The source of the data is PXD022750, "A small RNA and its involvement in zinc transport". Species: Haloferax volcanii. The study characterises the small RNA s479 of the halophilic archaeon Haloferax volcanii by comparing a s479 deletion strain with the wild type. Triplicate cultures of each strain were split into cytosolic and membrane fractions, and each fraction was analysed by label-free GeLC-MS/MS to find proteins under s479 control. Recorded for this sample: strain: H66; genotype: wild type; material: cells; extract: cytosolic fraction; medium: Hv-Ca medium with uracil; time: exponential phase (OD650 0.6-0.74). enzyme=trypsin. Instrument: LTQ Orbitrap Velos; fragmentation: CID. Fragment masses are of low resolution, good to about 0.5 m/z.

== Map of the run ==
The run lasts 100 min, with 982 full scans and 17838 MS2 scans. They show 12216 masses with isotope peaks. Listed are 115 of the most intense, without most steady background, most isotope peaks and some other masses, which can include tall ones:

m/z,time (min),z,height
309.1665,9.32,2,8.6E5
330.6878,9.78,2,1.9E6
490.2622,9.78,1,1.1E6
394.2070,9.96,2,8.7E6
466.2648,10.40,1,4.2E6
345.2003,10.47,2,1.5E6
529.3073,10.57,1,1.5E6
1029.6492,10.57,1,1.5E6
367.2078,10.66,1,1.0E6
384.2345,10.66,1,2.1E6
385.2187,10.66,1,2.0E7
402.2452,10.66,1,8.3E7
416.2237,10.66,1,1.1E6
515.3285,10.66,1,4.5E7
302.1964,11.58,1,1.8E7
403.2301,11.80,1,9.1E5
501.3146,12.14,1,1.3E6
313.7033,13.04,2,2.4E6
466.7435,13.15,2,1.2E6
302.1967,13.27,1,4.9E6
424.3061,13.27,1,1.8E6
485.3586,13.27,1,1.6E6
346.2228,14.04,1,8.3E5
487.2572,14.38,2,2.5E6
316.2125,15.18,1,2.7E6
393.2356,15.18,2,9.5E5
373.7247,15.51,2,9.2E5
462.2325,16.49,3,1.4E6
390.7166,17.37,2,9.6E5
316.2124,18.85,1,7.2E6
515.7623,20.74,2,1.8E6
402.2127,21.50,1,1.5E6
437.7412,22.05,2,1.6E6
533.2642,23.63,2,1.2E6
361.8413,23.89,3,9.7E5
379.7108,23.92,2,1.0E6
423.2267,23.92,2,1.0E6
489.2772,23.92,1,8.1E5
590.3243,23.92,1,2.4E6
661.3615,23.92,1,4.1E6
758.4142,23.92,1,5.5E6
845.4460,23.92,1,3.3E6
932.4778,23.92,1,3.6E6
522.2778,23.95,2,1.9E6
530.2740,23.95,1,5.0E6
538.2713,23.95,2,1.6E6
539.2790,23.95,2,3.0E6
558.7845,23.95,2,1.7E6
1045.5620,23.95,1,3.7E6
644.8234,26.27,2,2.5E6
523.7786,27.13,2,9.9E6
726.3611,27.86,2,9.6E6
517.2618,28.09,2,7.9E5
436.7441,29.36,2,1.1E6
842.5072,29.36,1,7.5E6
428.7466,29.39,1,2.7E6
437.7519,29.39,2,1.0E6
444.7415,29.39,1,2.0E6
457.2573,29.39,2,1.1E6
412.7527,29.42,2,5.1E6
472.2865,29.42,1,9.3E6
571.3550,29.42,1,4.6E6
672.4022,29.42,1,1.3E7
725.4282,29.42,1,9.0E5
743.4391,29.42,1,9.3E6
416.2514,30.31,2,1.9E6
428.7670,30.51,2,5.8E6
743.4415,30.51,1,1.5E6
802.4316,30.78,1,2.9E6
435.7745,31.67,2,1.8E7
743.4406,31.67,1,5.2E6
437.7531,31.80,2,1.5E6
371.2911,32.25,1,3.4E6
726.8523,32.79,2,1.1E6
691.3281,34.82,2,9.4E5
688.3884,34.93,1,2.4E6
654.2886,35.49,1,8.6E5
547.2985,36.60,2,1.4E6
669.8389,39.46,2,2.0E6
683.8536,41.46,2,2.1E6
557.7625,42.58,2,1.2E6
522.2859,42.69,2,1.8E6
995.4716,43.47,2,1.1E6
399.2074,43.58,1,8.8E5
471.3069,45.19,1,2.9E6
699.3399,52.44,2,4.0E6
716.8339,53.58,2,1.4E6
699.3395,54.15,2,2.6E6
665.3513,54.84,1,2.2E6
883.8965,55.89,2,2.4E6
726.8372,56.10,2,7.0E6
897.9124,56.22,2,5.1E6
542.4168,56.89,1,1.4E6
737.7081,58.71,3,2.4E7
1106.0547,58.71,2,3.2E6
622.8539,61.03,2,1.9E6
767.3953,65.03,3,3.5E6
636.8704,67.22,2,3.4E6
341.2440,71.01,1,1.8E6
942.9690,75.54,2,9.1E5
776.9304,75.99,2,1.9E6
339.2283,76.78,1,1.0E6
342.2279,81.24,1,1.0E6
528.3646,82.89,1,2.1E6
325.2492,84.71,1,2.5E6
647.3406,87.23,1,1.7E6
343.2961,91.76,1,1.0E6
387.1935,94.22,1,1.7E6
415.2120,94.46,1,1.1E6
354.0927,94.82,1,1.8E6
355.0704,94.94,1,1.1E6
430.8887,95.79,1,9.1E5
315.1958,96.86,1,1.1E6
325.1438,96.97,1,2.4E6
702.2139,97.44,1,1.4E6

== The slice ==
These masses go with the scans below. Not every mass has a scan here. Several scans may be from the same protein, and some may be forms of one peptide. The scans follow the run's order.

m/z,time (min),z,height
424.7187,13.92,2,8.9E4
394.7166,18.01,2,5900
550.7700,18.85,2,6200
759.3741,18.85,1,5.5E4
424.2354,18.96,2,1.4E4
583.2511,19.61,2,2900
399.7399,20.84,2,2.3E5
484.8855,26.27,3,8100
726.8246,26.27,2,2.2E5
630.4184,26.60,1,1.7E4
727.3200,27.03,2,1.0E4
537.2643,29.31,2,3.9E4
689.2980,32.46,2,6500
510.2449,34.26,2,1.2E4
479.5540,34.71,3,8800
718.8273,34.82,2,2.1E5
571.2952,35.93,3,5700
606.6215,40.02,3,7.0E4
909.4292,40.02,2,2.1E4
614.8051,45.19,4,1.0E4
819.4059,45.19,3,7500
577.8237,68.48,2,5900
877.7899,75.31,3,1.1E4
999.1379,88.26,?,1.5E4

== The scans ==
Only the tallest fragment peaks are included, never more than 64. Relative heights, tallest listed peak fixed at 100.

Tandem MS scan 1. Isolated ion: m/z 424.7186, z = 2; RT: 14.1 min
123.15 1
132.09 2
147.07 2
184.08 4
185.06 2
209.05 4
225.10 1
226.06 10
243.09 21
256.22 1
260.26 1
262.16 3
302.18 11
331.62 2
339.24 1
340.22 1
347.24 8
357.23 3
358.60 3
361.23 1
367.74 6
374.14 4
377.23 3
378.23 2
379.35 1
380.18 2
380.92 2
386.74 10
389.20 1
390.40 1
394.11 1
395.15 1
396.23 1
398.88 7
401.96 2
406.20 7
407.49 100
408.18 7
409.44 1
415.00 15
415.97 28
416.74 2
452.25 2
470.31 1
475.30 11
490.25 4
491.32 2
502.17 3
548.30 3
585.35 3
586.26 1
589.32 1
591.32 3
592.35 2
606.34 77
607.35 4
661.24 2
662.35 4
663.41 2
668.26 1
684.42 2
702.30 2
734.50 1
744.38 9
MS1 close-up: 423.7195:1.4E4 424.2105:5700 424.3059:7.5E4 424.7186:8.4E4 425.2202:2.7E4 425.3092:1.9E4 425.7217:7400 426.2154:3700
Best candidate: NQMQSLK
Confidence in the match: 99%
From: Rrf2 family transcriptional regulator (JK351_09405, A0A8T5CXZ1)
Assignments: 147.07 [y1], 347.24 [y3], 475.30 [y4], 606.34 [y5], 367.74 [y6^2], 243.09 [b2], 374.14 [b3], 502.17 [b4], 226.06 [b2-17], 357.23 [b3-17], 415.97 [parent-18^2], 607.35 [y5 13C]

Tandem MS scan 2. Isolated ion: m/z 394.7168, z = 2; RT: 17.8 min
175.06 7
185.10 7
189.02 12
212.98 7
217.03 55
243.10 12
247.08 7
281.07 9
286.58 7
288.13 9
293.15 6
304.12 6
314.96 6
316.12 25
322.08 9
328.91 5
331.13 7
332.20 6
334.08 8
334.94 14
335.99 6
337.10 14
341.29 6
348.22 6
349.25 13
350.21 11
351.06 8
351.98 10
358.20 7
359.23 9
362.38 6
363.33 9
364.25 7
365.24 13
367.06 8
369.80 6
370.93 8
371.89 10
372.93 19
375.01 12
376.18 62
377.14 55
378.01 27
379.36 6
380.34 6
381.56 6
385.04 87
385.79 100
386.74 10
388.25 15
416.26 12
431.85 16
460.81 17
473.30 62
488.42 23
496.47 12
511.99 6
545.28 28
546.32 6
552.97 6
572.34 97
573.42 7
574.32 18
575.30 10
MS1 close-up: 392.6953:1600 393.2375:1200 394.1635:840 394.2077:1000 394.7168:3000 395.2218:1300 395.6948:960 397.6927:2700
Best candidate: SEVGGALR
Confidence in the match: 95%
From: UPF0212 protein FQA18_01960 (FQA18_01960, A0A558GES0)
Assignments: 175.06 [y1], 359.23 [y3], 416.26 [y4], 473.30 [y5], 572.34 [y6], 217.03 [b2], 316.12 [b3], 341.29 [y3-18], 189.02 [a2], 288.13 [a3 or y2], 385.79 [parent-18^2], 573.42 [y6 13C]

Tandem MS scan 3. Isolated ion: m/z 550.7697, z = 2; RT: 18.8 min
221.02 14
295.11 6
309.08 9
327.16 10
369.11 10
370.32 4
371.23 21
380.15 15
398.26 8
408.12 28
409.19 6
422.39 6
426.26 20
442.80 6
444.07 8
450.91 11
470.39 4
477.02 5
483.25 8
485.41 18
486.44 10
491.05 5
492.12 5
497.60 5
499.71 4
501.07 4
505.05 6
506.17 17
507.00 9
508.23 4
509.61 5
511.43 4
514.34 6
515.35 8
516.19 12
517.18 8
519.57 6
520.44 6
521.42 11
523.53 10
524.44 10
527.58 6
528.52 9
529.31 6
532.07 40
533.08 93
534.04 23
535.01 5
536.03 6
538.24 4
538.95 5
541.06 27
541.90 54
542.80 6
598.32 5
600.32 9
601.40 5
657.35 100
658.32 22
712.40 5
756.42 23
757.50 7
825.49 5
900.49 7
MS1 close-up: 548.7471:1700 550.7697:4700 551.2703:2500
Best candidate: EAGSVGDNPVR
Confidence in the match: 99%
From: DNA starvation/stationary phase protection protein (FQA18_13125, A0A6C0UPM3)
Assignments: 371.23 [y3], 485.41 [y4], 600.32 [y5], 657.35 [y6], 756.42 [y7], 900.49 [y9], 450.91 [y9^2], 825.49 [y8-18], 327.16 [b4-18], 426.26 [b5-18], 483.25 [b6-18], 598.32 [b7-18], 712.40 [b8-18], 541.90 [parent-18^2], 658.32 [y6 13C], 757.50 [y7 13C]

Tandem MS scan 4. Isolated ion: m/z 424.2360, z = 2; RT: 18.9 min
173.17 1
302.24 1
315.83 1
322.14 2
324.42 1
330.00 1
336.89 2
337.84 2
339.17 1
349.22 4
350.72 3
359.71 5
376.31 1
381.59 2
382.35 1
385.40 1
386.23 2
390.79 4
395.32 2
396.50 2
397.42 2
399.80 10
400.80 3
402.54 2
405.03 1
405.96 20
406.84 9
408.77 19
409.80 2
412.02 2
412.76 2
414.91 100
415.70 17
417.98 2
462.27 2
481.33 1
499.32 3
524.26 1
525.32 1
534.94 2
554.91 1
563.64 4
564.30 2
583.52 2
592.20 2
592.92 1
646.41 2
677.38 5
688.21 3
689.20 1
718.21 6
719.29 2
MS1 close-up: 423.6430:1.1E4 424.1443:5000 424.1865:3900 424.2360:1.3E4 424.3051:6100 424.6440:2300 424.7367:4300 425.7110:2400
Best candidate: GINTLSSR
Confidence in the match: 98%
From: HD domain-containing protein (G3A49_09035, A0A8T5CHU9)
Assignments: 349.22 [y3], 677.38 [y6], 499.32 [b5], 414.91 [parent-18^2]

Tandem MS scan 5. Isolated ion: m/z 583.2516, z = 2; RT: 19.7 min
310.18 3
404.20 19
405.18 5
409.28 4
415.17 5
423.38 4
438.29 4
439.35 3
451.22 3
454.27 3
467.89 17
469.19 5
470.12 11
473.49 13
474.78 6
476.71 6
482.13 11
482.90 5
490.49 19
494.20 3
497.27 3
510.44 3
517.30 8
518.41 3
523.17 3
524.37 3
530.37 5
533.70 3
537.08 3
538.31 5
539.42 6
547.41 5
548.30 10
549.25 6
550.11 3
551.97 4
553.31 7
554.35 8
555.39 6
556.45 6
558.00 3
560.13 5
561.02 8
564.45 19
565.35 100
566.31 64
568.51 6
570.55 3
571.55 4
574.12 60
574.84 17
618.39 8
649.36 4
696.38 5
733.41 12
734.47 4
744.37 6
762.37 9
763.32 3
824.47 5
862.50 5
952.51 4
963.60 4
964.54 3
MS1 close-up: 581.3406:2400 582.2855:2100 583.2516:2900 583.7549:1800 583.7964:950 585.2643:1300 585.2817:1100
Best candidate: SDTEDTLN(+0.98)GGR
Confidence in the match: 95%
From: HD domain-containing protein (G3A49_09035, A0A8T5CHU9)
Assignments: 404.20 [y4], 517.30 [y5], 618.39 [y6], 733.41 [y7], 862.50 [y8], 482.13 [y9^2], 548.30 [b5], 649.36 [b6], 762.37 [b7], 473.49 [y9-18^2], 415.17 [b4-18], 744.37 [b7-18], 574.12 [parent-18^2], 518.41 [y5 13C], 763.32 [b7 13C]

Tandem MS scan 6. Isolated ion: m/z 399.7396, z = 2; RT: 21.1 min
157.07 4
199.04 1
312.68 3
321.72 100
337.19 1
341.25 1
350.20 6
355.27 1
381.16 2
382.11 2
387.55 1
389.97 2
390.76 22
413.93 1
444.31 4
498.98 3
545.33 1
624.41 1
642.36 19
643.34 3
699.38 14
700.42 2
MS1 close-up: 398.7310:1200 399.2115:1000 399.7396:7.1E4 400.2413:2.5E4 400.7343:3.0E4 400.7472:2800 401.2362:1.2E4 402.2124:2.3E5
Best candidate: VGPTPLSK
Confidence in the match: 99%
From: Rrf2 family transcriptional regulator (JK351_09405, A0A8T5CXZ1)
Assignments: 444.31 [y4], 642.36 [y6], 321.72 [y6^2], 699.38 [y7], 350.20 [y7^2], 157.07 [b2], 312.68 [y6-18^2], 337.19 [b4-18], 390.76 [parent-18^2], 643.34 [y6 13C], 700.42 [y7 13C]

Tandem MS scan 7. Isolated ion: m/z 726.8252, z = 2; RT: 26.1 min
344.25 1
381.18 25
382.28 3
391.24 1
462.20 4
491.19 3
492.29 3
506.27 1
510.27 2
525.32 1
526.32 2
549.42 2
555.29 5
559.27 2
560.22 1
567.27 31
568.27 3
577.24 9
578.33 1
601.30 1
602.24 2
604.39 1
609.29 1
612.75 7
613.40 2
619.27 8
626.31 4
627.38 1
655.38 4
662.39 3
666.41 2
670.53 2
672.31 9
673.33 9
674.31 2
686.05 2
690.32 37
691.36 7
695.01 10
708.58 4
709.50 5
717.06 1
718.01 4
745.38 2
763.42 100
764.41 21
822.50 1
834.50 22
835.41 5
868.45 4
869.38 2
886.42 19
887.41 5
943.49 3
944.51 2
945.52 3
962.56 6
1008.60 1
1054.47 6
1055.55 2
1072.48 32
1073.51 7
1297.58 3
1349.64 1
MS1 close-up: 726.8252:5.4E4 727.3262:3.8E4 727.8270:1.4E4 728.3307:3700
Best candidate: IDDM(+15.99)QAPVGEPQH
Confidence in the match: 99%
From: Rrf2 family transcriptional regulator (JK351_09405, A0A8T5CXZ1)
Assignments: 381.18 [y3], 510.27 [y4], 567.27 [y5], 763.42 [y7], 834.50 [y8], 962.56 [y9], 555.29 [y10^2], 612.75 [y11^2], 670.53 [y12^2], 491.19 [b4], 619.27 [b5], 690.32 [b6], 886.42 [b8], 943.49 [b9], 1072.48 [b10], 1297.58 [b12], 492.29 [y4-18], 745.38 [y7-18], 945.52 [y9-17], 601.30 [b5-18], 602.24 [b5-17], 672.31 [b6-18], 868.45 [b8-18], 1054.47 [b10-18], 662.39 [a6], 718.01 [parent-18^2], 568.27 [y5 13C], 691.36 [b6 13C], 764.41 [y7 13C], 835.41 [y8 13C], 887.41 [b8 13C], 1073.51 [b10 13C]

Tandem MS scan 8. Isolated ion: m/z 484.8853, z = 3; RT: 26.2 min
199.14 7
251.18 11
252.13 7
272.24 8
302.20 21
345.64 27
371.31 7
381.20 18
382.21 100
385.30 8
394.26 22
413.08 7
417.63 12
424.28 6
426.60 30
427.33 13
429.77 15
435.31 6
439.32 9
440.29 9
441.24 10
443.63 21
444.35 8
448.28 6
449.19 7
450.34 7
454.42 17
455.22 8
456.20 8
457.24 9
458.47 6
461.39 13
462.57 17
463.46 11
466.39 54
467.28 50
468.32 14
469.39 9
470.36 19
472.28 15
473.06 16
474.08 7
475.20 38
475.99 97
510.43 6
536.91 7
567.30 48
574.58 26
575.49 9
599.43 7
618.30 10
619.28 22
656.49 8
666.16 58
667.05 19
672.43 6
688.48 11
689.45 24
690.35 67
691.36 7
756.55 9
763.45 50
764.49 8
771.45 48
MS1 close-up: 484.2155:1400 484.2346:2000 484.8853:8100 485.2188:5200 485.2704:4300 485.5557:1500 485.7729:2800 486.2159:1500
Same neutral mass as scan 7, in a different charge state and at about the same time. Shared peaks include scan 7's b5, b6, y3, y5 and y7.
Best candidate: IDDM(+15.99)QAPVGEPQH
Confidence in the match: 99%
From: Rrf2 family transcriptional regulator (JK351_09405, A0A8T5CXZ1)
Assignments: 381.20 [y3], 567.30 [y5], 763.45 [y7], 382.21 [y7^2], 619.28 [b5], 690.35 [b6], 345.64 [b6^2], 394.26 [b7^2], 472.28 [b9^2], 536.91 [b10^2], 385.30 [b7-18^2], 691.36 [b6 13C], 764.49 [y7 13C]

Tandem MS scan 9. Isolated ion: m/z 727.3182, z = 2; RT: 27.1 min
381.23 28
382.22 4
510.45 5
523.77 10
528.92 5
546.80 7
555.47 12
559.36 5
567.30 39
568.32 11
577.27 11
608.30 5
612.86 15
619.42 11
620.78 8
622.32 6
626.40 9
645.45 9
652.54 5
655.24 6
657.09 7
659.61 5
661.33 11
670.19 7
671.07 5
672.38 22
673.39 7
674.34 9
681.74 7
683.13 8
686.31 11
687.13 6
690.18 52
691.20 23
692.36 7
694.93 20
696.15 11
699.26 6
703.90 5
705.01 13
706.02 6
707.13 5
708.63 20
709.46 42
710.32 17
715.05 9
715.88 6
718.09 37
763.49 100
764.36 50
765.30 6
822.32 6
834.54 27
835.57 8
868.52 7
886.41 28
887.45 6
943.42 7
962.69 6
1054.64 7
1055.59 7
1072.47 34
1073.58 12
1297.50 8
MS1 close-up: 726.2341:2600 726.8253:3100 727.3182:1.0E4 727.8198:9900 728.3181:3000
Best candidate: IDDM(+15.99)QAPVGEPQH via the M+1 peak
Confidence in the match: 90%
From: Rrf2 family transcriptional regulator (JK351_09405, A0A8T5CXZ1)
Assignments: 381.23 [y3], 510.45 [y4], 567.30 [y5], 763.49 [y7], 834.54 [y8], 962.69 [y9], 555.47 [y10^2], 612.86 [y11^2], 619.42 [b5], 690.18 [b6], 886.41 [b8], 943.42 [b9], 1072.47 [b10], 1297.50 [b12], 661.33 [y12-18^2], 672.38 [b6-18], 868.52 [b8-18], 1054.64 [b10-18], 718.09 [parent-18^2], 568.32 [y5 13C], 691.20 [b6 13C], 764.36 [y7 13C], 835.57 [y8 13C], 887.45 [b8 13C], 1073.58 [b10 13C]

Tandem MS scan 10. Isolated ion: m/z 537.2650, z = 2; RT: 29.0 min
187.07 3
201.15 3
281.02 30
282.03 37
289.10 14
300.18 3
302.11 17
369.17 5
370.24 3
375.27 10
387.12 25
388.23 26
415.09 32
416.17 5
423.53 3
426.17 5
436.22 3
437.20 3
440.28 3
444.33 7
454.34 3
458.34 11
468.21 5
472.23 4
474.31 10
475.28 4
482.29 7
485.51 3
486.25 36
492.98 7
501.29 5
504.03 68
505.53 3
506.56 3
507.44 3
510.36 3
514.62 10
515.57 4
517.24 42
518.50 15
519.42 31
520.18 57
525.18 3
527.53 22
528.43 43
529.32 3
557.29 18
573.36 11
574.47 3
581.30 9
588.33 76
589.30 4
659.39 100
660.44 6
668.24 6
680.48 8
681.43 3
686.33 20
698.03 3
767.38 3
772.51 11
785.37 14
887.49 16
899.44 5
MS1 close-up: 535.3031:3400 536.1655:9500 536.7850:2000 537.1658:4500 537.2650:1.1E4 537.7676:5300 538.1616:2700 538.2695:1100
Best candidate: GEDIAAEVNR
Confidence in the match: 99%
From: Rrf2 family transcriptional regulator (JK351_09405, A0A8T5CXZ1)
Assignments: 289.10 [y2], 388.23 [y3], 517.24 [y4], 588.33 [y5], 659.39 [y6], 772.51 [y7], 887.49 [y8], 444.33 [y8^2], 187.07 [b2], 302.11 [b3], 415.09 [b4], 486.25 [b5], 557.29 [b6], 686.33 [b7], 785.37 [b8], 899.44 [b9], 468.21 [b5-18], 668.24 [b7-18], 767.38 [b8-18], 387.12 [a4 or y7^2], 528.43 [parent-18^2], 416.17 [b4 13C], 589.30 [y5 13C], 660.44 [y6 13C]

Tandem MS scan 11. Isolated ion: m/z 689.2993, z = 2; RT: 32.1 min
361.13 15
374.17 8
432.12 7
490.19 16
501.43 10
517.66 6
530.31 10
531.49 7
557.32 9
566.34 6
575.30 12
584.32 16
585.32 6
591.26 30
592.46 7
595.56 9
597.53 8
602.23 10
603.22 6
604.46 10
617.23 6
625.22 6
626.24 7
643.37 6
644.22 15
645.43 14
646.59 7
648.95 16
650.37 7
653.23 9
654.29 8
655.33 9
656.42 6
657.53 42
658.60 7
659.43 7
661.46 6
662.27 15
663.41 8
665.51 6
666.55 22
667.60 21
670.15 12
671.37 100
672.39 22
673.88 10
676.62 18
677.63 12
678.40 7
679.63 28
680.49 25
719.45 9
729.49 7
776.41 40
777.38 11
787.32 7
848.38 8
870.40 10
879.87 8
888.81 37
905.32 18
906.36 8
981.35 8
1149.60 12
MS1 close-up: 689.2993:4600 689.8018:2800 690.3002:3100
Best candidate: EVDEEGQTEWR
Confidence in the match: 99%
From: Translation initiation factor 2 subunit gamma (eif2g, A0A6C0UWI7)
Assignments: 361.13 [y2], 490.19 [y3], 591.26 [y4], 719.45 [y5], 776.41 [y6], 905.32 [y7], 517.66 [y8^2], 1149.60 [y9], 575.30 [y9^2], 602.23 [b5], 659.43 [b6], 787.32 [b7], 584.32 [b5-18], 870.40 [b8-18], 585.32 [b5-18 13C], 592.46 [y4 13C], 777.38 [y6 13C], 906.36 [y7 13C]

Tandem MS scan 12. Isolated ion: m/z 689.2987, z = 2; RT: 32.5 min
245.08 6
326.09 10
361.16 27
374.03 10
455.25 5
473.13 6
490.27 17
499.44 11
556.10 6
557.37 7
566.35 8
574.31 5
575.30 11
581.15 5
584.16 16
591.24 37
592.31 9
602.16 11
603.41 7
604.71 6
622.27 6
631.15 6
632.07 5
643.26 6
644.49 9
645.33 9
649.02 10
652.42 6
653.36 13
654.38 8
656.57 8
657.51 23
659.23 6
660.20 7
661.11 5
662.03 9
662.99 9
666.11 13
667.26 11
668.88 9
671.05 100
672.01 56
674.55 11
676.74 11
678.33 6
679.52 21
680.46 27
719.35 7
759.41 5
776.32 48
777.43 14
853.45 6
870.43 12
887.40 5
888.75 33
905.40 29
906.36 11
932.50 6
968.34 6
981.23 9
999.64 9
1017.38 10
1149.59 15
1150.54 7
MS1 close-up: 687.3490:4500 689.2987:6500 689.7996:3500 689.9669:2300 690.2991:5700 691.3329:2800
The same precursor as scan 11 and at about the same time. The peaks in common include that scan's y2, y3, y4, y5, y6, y7, y9 and y9^2.
Best candidate: EVDEEGQTEWR
Confidence in the match: 99%
From: Translation initiation factor 2 subunit gamma (eif2g, A0A6C0UWI7)
Assignments: 361.16 [y2], 490.27 [y3], 591.24 [y4], 719.35 [y5], 776.32 [y6], 905.40 [y7], 1149.59 [y9], 575.30 [y9^2], 473.13 [b4], 602.16 [b5], 659.23 [b6], 1017.38 [b9], 887.40 [y7-18], 566.35 [y9-18^2], 326.09 [b3-18], 455.25 [b4-18], 584.16 [b5-18], 631.15 [a6], 680.46 [parent-18^2], 592.31 [y4 13C], 777.43 [y6 13C], 906.36 [y7 13C], 1150.54 [y9 13C]

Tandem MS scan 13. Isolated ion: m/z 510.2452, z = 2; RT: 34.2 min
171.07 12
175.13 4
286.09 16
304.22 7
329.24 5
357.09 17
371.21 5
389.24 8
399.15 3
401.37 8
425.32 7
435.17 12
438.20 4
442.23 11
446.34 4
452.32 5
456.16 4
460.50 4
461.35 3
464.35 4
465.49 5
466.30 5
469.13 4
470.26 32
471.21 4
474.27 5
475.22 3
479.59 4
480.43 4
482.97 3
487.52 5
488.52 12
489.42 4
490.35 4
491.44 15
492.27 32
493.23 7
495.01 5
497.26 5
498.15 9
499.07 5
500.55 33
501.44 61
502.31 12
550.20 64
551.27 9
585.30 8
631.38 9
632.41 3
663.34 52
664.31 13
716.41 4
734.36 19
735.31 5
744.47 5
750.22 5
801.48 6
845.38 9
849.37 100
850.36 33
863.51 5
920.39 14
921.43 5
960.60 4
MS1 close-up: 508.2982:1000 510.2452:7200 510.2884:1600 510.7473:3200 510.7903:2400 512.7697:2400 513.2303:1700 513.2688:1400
Best candidate: VADALDMER
Confidence in the match: 99%
From: HD domain-containing protein (G3A49_09035, A0A8T5CHU9)
Assignments: 175.13 [y1], 304.22 [y2], 435.17 [y3], 550.20 [y4], 663.34 [y5], 734.36 [y6], 849.37 [y7], 920.39 [y8], 171.07 [b2], 286.09 [b3], 357.09 [b4], 470.26 [b5], 585.30 [b6], 845.38 [b8], 452.32 [b5-18], 442.23 [a5], 501.44 [parent-18^2], 471.21 [b5 13C], 551.27 [y4 13C], 664.31 [y5 13C], 735.31 [y6 13C], 850.36 [y7 13C], 921.43 [y8 13C]

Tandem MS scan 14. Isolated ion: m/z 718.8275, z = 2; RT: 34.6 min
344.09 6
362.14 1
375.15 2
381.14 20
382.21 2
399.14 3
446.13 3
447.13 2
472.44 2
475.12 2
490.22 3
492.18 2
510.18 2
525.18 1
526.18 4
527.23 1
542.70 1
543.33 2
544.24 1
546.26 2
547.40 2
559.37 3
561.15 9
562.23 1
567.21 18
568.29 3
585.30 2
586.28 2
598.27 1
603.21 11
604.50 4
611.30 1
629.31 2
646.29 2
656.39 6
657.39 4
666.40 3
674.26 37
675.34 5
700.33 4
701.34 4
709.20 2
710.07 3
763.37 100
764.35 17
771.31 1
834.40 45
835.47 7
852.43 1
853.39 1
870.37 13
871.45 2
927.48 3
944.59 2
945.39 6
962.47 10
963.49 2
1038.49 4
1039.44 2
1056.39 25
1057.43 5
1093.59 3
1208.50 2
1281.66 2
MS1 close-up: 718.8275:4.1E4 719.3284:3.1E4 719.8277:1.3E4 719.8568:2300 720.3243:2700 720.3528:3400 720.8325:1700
Relative to scan 8, the neutral mass is about 15.99 Da lighter. Shared peaks include scan 8's y3, y5 and y7. Shifted by that mass: that scan's b5 to 603.21, b6 to 674.26.
Best candidate: IDDMQAPVGEPQH
Confidence in the match: 99%
From: Rrf2 family transcriptional regulator (JK351_09405, A0A8T5CXZ1)
Assignments: 381.14 [y3], 510.18 [y4], 567.21 [y5], 666.40 [y6], 763.37 [y7], 834.40 [y8], 962.47 [y9], 1093.59 [y10], 547.40 [y10^2], 1208.50 [y11], 344.09 [b3], 603.21 [b5], 674.26 [b6], 771.31 [b7], 870.37 [b8], 927.48 [b9], 1056.39 [b10], 1281.66 [b12], 492.18 [y4-18], 945.39 [y9-17], 1038.49 [b10-18], 382.21 [y3 13C], 568.29 [y5 13C], 675.34 [b6 13C], 764.35 [y7 13C], 835.47 [y8 13C], 871.45 [b8 13C], 963.49 [y9 13C], 1057.43 [b10 13C]

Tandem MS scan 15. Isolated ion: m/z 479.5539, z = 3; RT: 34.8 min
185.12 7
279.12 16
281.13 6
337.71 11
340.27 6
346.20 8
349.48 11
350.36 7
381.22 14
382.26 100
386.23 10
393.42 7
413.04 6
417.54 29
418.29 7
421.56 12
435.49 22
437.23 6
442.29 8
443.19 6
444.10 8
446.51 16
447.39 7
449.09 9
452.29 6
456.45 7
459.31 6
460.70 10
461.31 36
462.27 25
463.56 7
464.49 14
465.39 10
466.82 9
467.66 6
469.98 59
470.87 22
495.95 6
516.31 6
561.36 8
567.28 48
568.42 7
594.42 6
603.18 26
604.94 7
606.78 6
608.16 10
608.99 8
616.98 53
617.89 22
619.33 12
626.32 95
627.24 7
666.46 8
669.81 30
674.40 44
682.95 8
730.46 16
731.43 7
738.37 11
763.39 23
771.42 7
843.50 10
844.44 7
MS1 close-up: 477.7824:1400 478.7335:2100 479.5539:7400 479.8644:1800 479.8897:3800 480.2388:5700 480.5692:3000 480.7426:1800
The same neutral mass as scan 14, in a different charge state and at about the same time. Shared peaks include that scan's b5, b6, b7, y3, y5, y6 and y7.
Best candidate: IDDMQAPVGEPQH
Confidence in the match: 99%
From: Rrf2 family transcriptional regulator (JK351_09405, A0A8T5CXZ1)
Assignments: 381.22 [y3], 567.28 [y5], 666.46 [y6], 763.39 [y7], 382.26 [y7^2], 604.94 [y11^2], 603.18 [b5], 674.40 [b6], 337.71 [b6^2], 771.42 [b7], 386.23 [b7^2], 464.49 [b9^2]

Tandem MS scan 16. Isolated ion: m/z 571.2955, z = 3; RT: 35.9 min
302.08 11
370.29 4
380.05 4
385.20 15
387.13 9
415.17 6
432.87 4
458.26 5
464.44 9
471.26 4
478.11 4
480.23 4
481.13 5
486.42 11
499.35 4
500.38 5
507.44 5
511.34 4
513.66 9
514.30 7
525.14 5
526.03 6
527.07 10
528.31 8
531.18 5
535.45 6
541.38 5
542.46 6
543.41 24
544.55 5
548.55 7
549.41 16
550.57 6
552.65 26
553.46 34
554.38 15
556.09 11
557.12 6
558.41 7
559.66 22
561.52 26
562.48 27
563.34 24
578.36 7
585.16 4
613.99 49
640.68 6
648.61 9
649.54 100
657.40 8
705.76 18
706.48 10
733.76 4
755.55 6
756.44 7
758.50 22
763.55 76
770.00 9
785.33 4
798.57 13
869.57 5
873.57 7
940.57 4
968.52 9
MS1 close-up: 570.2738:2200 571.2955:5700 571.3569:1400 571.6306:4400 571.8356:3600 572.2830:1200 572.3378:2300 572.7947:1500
Relative to scan 10, the neutral mass is about 638.35 Da heavier. Recurring here: that scan's b3, b4, b5 and b8. Moved by the same mass, divided by the ion's charge: that scan's y8^2 to 763.55 (y14^2 here).
Best candidate: GEDIAAEVNRNPGTIR
Confidence in the match: 99%
From: Rrf2 family transcriptional regulator (JK351_09405, A0A8T5CXZ1)
Assignments: 543.41 [y5], 657.40 [y6], 464.44 [y8^2], 578.36 [y10^2], 613.99 [y11^2], 649.54 [y12^2], 705.76 [y13^2], 763.55 [y14^2], 552.65 [y15^3], 302.08 [b3], 415.17 [b4], 486.42 [b5], 785.33 [b8], 544.55 [y5 13C]

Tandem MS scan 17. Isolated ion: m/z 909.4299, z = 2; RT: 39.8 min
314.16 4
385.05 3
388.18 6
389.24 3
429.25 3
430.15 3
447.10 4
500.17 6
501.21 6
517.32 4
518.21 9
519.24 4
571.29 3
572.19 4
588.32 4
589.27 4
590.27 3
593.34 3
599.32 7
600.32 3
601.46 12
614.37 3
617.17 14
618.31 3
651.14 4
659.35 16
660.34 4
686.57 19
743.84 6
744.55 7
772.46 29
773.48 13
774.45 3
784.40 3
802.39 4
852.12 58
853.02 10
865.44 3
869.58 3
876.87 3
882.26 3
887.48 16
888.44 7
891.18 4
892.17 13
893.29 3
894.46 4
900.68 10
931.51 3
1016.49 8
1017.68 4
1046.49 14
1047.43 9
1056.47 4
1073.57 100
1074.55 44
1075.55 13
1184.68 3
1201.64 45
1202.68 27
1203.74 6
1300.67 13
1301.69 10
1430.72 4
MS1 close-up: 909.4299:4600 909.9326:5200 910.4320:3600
Against scan 10, the neutral mass is about 744.33 Da heavier. The peaks in common include scan 10's y3, y4, y5, y6, y7 and y8. Shifted by that mass: scan 10's b2 to 931.51 (b9 here), b3 to 1046.49 (b10 here), b7 to 1430.72 (b14 here).
Best candidate: DSEDAVKGEDIAAEVNR
Confidence in the match: 99%
From: Rrf2 family transcriptional regulator (JK351_09405, A0A8T5CXZ1)
Assignments: 388.18 [y3], 517.32 [y4], 588.32 [y5], 659.35 [y6], 772.46 [y7], 887.48 [y8], 1016.49 [y9], 1073.57 [y10], 1201.64 [y11], 601.46 [y11^2], 1300.67 [y12], 686.57 [y13^2], 852.12 [y16^2], 447.10 [b4], 518.21 [b5], 617.17 [b6], 802.39 [b8], 931.51 [b9], 1046.49 [b10], 1430.72 [b14], 571.29 [y5-17], 1056.47 [y10-17], 1184.68 [y11-17], 314.16 [b3-18], 429.25 [b4-18], 501.21 [b5-17], 599.32 [b6-18], 784.40 [b8-18], 589.27 [a6], 900.68 [parent-18^2], 519.24 [b5 13C], 600.32 [b6-18 13C], 618.31 [b6 13C], 660.34 [y6 13C], 773.48 [y7 13C], 888.44 [y8 13C], 1017.68 [y9 13C], 1047.43 [b10 13C], 1074.55 [y10 13C], 1202.68 [y11 13C]

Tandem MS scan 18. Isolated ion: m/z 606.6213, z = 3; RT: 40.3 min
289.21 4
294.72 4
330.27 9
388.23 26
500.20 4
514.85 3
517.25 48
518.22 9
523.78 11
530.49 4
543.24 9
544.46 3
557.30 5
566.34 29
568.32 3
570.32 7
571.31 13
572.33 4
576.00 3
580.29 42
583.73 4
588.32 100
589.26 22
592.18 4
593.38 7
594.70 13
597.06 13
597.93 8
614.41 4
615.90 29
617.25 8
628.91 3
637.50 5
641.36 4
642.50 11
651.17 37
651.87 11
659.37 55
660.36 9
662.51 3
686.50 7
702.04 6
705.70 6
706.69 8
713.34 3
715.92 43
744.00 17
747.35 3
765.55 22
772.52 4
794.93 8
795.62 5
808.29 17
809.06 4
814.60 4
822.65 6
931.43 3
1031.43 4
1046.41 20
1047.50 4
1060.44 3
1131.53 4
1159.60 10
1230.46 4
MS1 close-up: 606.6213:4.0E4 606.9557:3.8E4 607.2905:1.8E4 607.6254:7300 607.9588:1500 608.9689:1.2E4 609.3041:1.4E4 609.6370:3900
The same neutral mass as scan 17, in a different charge state and at about the same time. The peaks in common include scan 17's b9, b10, y3, y4, y5, y6, y7 and y13^2.
Best candidate: DSEDAVKGEDIAAEVNR
Confidence in the match: 99%
From: Rrf2 family transcriptional regulator (JK351_09405, A0A8T5CXZ1)
Assignments: 289.21 [y2], 388.23 [y3], 517.25 [y4], 588.32 [y5], 294.72 [y5^2], 659.37 [y6], 330.27 [y6^2], 772.52 [y7], 686.50 [y13^2], 744.00 [y14^2], 808.29 [y15^2], 617.25 [b6], 931.43 [b9], 1046.41 [b10], 523.78 [b10^2], 1159.60 [b11], 580.29 [b11^2], 1230.46 [b12], 615.90 [b12^2], 715.92 [b14^2], 765.55 [b15^2], 570.32 [y5-18], 641.36 [y6-18], 571.31 [y5-17 or b11-18^2], 651.17 [y12^2 or b13^2], 660.36 [y6 13C], 1047.50 [b10 13C]

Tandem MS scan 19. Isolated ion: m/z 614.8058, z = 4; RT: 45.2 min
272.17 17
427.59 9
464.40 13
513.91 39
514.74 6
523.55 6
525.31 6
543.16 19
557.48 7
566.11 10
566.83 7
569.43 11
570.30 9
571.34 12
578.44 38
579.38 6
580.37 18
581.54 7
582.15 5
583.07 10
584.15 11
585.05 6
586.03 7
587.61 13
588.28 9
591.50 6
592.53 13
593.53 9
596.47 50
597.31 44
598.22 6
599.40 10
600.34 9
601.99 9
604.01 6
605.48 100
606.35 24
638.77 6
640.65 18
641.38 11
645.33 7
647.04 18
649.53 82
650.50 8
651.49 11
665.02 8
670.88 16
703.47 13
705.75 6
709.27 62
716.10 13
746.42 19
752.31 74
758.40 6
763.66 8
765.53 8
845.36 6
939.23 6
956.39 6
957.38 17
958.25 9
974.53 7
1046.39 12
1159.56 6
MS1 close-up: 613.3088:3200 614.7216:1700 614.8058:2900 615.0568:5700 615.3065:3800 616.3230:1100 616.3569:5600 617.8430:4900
Relative to scan 18, the neutral mass is about 638.35 Da heavier. Recurring here: that scan's b10, b11, b11^2, b14^2 and b15^2. Shifted by that mass, divided by the ion's charge: scan 18's y6^2 to 649.53 (y12^2 here).
Best candidate: DSEDAVKGEDIAAEVNRNPGTIR
Confidence in the match: 99%
From: Rrf2 family transcriptional regulator (JK351_09405, A0A8T5CXZ1)
Assignments: 543.16 [y5], 272.17 [y5^2], 464.40 [y8^2], 513.91 [y9^2], 578.44 [y10^2], 649.53 [y12^2], 705.75 [y13^2], 763.66 [y14^2], 670.88 [y19^3], 709.27 [y20^3], 752.31 [y21^3], 1046.39 [b10], 1159.56 [b11], 580.37 [b11^2], 651.49 [b13^2], 716.10 [b14^2], 765.53 [b15^2], 957.38 [b18^2], 525.31 [y5-18], 571.34 [b11-18^2 or y16^3]

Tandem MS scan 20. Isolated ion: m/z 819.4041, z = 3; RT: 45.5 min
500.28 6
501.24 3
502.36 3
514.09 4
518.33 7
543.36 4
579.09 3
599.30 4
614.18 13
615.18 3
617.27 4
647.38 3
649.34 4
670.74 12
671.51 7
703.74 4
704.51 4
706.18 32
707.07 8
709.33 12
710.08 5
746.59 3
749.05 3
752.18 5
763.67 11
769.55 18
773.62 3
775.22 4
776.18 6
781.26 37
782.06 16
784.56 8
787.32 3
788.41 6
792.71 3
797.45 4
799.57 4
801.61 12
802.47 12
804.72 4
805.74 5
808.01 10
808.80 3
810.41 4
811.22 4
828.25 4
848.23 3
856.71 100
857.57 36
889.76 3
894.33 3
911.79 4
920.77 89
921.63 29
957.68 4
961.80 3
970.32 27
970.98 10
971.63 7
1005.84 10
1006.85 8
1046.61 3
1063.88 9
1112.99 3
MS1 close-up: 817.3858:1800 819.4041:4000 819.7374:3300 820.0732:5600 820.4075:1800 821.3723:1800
Same neutral mass as scan 19, in a different charge state and at about the same time. The peaks in common include scan 19's y5, y13^2, y14^2, y19^3 and y20^3.
Best candidate: DSEDAVKGEDIAAEVNRNPGTIR
Confidence in the match: 99%
From: Rrf2 family transcriptional regulator (JK351_09405, A0A8T5CXZ1)
Assignments: 543.36 [y5], 706.18 [y13^2], 763.67 [y14^2], 856.71 [y16^2], 920.77 [y17^2], 970.32 [y18^2], 670.74 [y19^3], 709.33 [y20^3], 781.26 [y22^3], 617.27 [b6], 802.47 [b8], 614.18 [y11^2 or y17^3], 1005.84 [y19^2 or b19^2]

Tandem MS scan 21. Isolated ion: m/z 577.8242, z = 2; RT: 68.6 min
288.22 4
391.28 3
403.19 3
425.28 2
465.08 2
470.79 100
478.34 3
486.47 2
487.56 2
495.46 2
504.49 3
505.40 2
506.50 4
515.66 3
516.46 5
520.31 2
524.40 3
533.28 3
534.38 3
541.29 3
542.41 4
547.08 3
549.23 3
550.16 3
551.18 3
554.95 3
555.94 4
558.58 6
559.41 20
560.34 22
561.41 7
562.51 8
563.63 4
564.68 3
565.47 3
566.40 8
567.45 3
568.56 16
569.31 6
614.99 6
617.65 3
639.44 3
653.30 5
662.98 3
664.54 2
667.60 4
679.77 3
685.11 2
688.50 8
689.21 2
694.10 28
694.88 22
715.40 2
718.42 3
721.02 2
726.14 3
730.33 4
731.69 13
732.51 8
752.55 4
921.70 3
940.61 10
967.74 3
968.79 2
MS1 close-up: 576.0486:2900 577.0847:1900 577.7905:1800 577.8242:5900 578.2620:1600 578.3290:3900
Best candidate: DVPLDVIDIR
Confidence in the match: 99%
From: UPF0212 protein FQA18_01960 (FQA18_01960, A0A558GES0)
Assignments: 288.22 [y2], 403.19 [y3], 516.46 [y4], 940.61 [y8], 470.79 [y8^2], 425.28 [b4], 639.44 [b6], 752.55 [b7], 568.56 [parent-18^2]

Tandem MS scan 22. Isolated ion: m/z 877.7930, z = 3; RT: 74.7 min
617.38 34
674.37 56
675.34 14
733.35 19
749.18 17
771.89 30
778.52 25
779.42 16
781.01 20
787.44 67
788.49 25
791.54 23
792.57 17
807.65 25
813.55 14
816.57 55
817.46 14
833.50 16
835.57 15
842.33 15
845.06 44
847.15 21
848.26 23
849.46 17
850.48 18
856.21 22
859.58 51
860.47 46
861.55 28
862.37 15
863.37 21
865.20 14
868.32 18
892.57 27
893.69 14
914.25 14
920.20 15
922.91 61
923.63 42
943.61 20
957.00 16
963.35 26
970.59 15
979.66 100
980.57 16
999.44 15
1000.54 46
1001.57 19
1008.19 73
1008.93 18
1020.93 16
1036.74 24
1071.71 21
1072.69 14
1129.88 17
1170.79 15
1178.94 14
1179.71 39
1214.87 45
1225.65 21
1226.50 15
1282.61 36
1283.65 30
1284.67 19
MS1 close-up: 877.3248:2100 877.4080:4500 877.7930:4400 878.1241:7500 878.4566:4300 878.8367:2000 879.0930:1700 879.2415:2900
Best candidate: SFDINRPGTTWDGLAGGVIGGSVVAGK
Confidence in the match: 90%
From: Translation initiation factor 2 subunit gamma (eif2g, A0A6C0UWI7)
Assignments: 617.38 [y7], 674.37 [y8], 787.44 [y9], 943.61 [y11], 1000.54 [y12], 771.89 [y17^2], 733.35 [b6], 781.01 [b14^2], 816.57 [b15^2], 845.06 [b16^2], 922.91 [b18^2], 979.66 [b19^2], 1008.19 [b20^2], 1036.74 [b21^2], 1129.88 [b23^2], 1214.87 [b25^2], 675.34 [y8 13C], 788.49 [y9 13C], 1001.57 [y12 13C]

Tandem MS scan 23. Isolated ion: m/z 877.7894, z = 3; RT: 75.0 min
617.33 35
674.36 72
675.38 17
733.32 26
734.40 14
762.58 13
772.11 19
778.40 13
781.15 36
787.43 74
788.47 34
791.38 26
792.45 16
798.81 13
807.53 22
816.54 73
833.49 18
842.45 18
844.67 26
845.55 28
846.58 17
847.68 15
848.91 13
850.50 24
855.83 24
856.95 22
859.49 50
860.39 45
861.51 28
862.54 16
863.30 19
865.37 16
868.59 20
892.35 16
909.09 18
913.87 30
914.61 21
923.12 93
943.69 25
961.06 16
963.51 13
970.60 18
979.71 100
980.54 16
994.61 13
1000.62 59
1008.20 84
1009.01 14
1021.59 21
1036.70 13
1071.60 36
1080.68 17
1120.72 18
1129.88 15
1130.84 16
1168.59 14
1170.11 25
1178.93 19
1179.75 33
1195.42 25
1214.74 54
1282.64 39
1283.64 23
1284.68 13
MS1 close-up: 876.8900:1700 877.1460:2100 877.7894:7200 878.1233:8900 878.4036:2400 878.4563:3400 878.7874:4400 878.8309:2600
Same precursor as scan 22 and at about the same time. The peaks in common include scan 22's b19^2, b20^2, b21^2, b25^2, y7, y8, y9 and y12.
Best candidate: SFDINRPGTTWDGLAGGVIGGSVVAGK
Confidence in the match: 90%
From: Translation initiation factor 2 subunit gamma (eif2g, A0A6C0UWI7)
Assignments: 617.33 [y7], 674.36 [y8], 787.43 [y9], 1000.62 [y12], 1071.60 [y13], 733.32 [b6], 781.15 [b14^2], 816.54 [b15^2], 923.12 [b18^2], 979.71 [b19^2], 1008.20 [b20^2], 1036.70 [b21^2], 1214.74 [b25^2], 807.53 [b15-18^2], 1120.72 [b23-18^2], 772.11 [y17^2 or b14-18^2], 675.38 [y8 13C], 734.40 [b6 13C], 788.47 [y9 13C]

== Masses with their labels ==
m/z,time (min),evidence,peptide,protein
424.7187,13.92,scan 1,NQMQSLK,Rrf2 family transcriptional regulator (A0A8T5CXZ1)
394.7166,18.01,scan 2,SEVGGALR,UPF0212 protein FQA18_01960 (A0A558GES0)
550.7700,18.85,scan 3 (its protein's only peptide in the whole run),EAGSVGDNPVR,DNA starvation/stationary phase protection protein (A0A6C0UPM3) (rests on one peptide)
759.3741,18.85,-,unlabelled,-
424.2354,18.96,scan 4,GINTLSSR,HD domain-containing protein (A0A8T5CHU9)
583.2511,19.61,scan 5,SDTEDTLN(+0.98)GGR,HD domain-containing protein (A0A8T5CHU9)
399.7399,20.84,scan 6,VGPTPLSK,Rrf2 family transcriptional regulator (A0A8T5CXZ1)
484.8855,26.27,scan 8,IDDM(+15.99)QAPVGEPQH,Rrf2 family transcriptional regulator (A0A8T5CXZ1)
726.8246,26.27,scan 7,IDDM(+15.99)QAPVGEPQH,Rrf2 family transcriptional regulator (A0A8T5CXZ1)
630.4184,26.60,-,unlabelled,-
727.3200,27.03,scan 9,IDDM(+15.99)QAPVGEPQH via the M+1 peak,Rrf2 family transcriptional regulator (A0A8T5CXZ1)
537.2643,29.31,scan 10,GEDIAAEVNR,Rrf2 family transcriptional regulator (A0A8T5CXZ1)
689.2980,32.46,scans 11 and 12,EVDEEGQTEWR,eif2g
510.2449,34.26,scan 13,VADALDMER,HD domain-containing protein (A0A8T5CHU9)
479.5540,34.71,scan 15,IDDMQAPVGEPQH,Rrf2 family transcriptional regulator (A0A8T5CXZ1)
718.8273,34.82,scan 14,IDDMQAPVGEPQH,Rrf2 family transcriptional regulator (A0A8T5CXZ1)
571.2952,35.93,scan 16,GEDIAAEVNRNPGTIR,Rrf2 family transcriptional regulator (A0A8T5CXZ1)
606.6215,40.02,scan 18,DSEDAVKGEDIAAEVNR,Rrf2 family transcriptional regulator (A0A8T5CXZ1)
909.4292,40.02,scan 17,DSEDAVKGEDIAAEVNR,Rrf2 family transcriptional regulator (A0A8T5CXZ1)
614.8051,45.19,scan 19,DSEDAVKGEDIAAEVNRNPGTIR,Rrf2 family transcriptional regulator (A0A8T5CXZ1)
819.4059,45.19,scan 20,DSEDAVKGEDIAAEVNRNPGTIR,Rrf2 family transcriptional regulator (A0A8T5CXZ1)
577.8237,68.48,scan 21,DVPLDVIDIR,UPF0212 protein FQA18_01960 (A0A558GES0)
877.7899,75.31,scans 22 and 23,SFDINRPGTTWDGLAGGVIGGSVVAGK,eif2g
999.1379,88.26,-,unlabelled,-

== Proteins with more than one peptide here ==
- Scans 1, 6, 7, 8, 9, 10, 14, 15, 16, 17, 18, 19 and 20: 7 peptides of Rrf2 family transcriptional regulator (JK351_09405, A0A8T5CXZ1). These scans cover residues 23-52, 137-144 and 165-177 of its 177 residues.
- Scans 2 and 21: 2 peptides of UPF0212 protein FQA18_01960 (FQA18_01960, A0A558GES0). These scans cover residues 94-111 of its 119 residues.
- Scans 4, 5 and 13: 3 peptides of HD domain-containing protein (G3A49_09035, A0A8T5CHU9). These scans cover residues 2-12, 176-184 and 197-204 of its 270 residues.
- Scans 11, 12, 22 and 23: 2 peptides of Translation initiation factor 2 subunit gamma (eif2g, A0A6C0UWI7). These scans cover residues 218-244 and 258-268 of its 411 residues.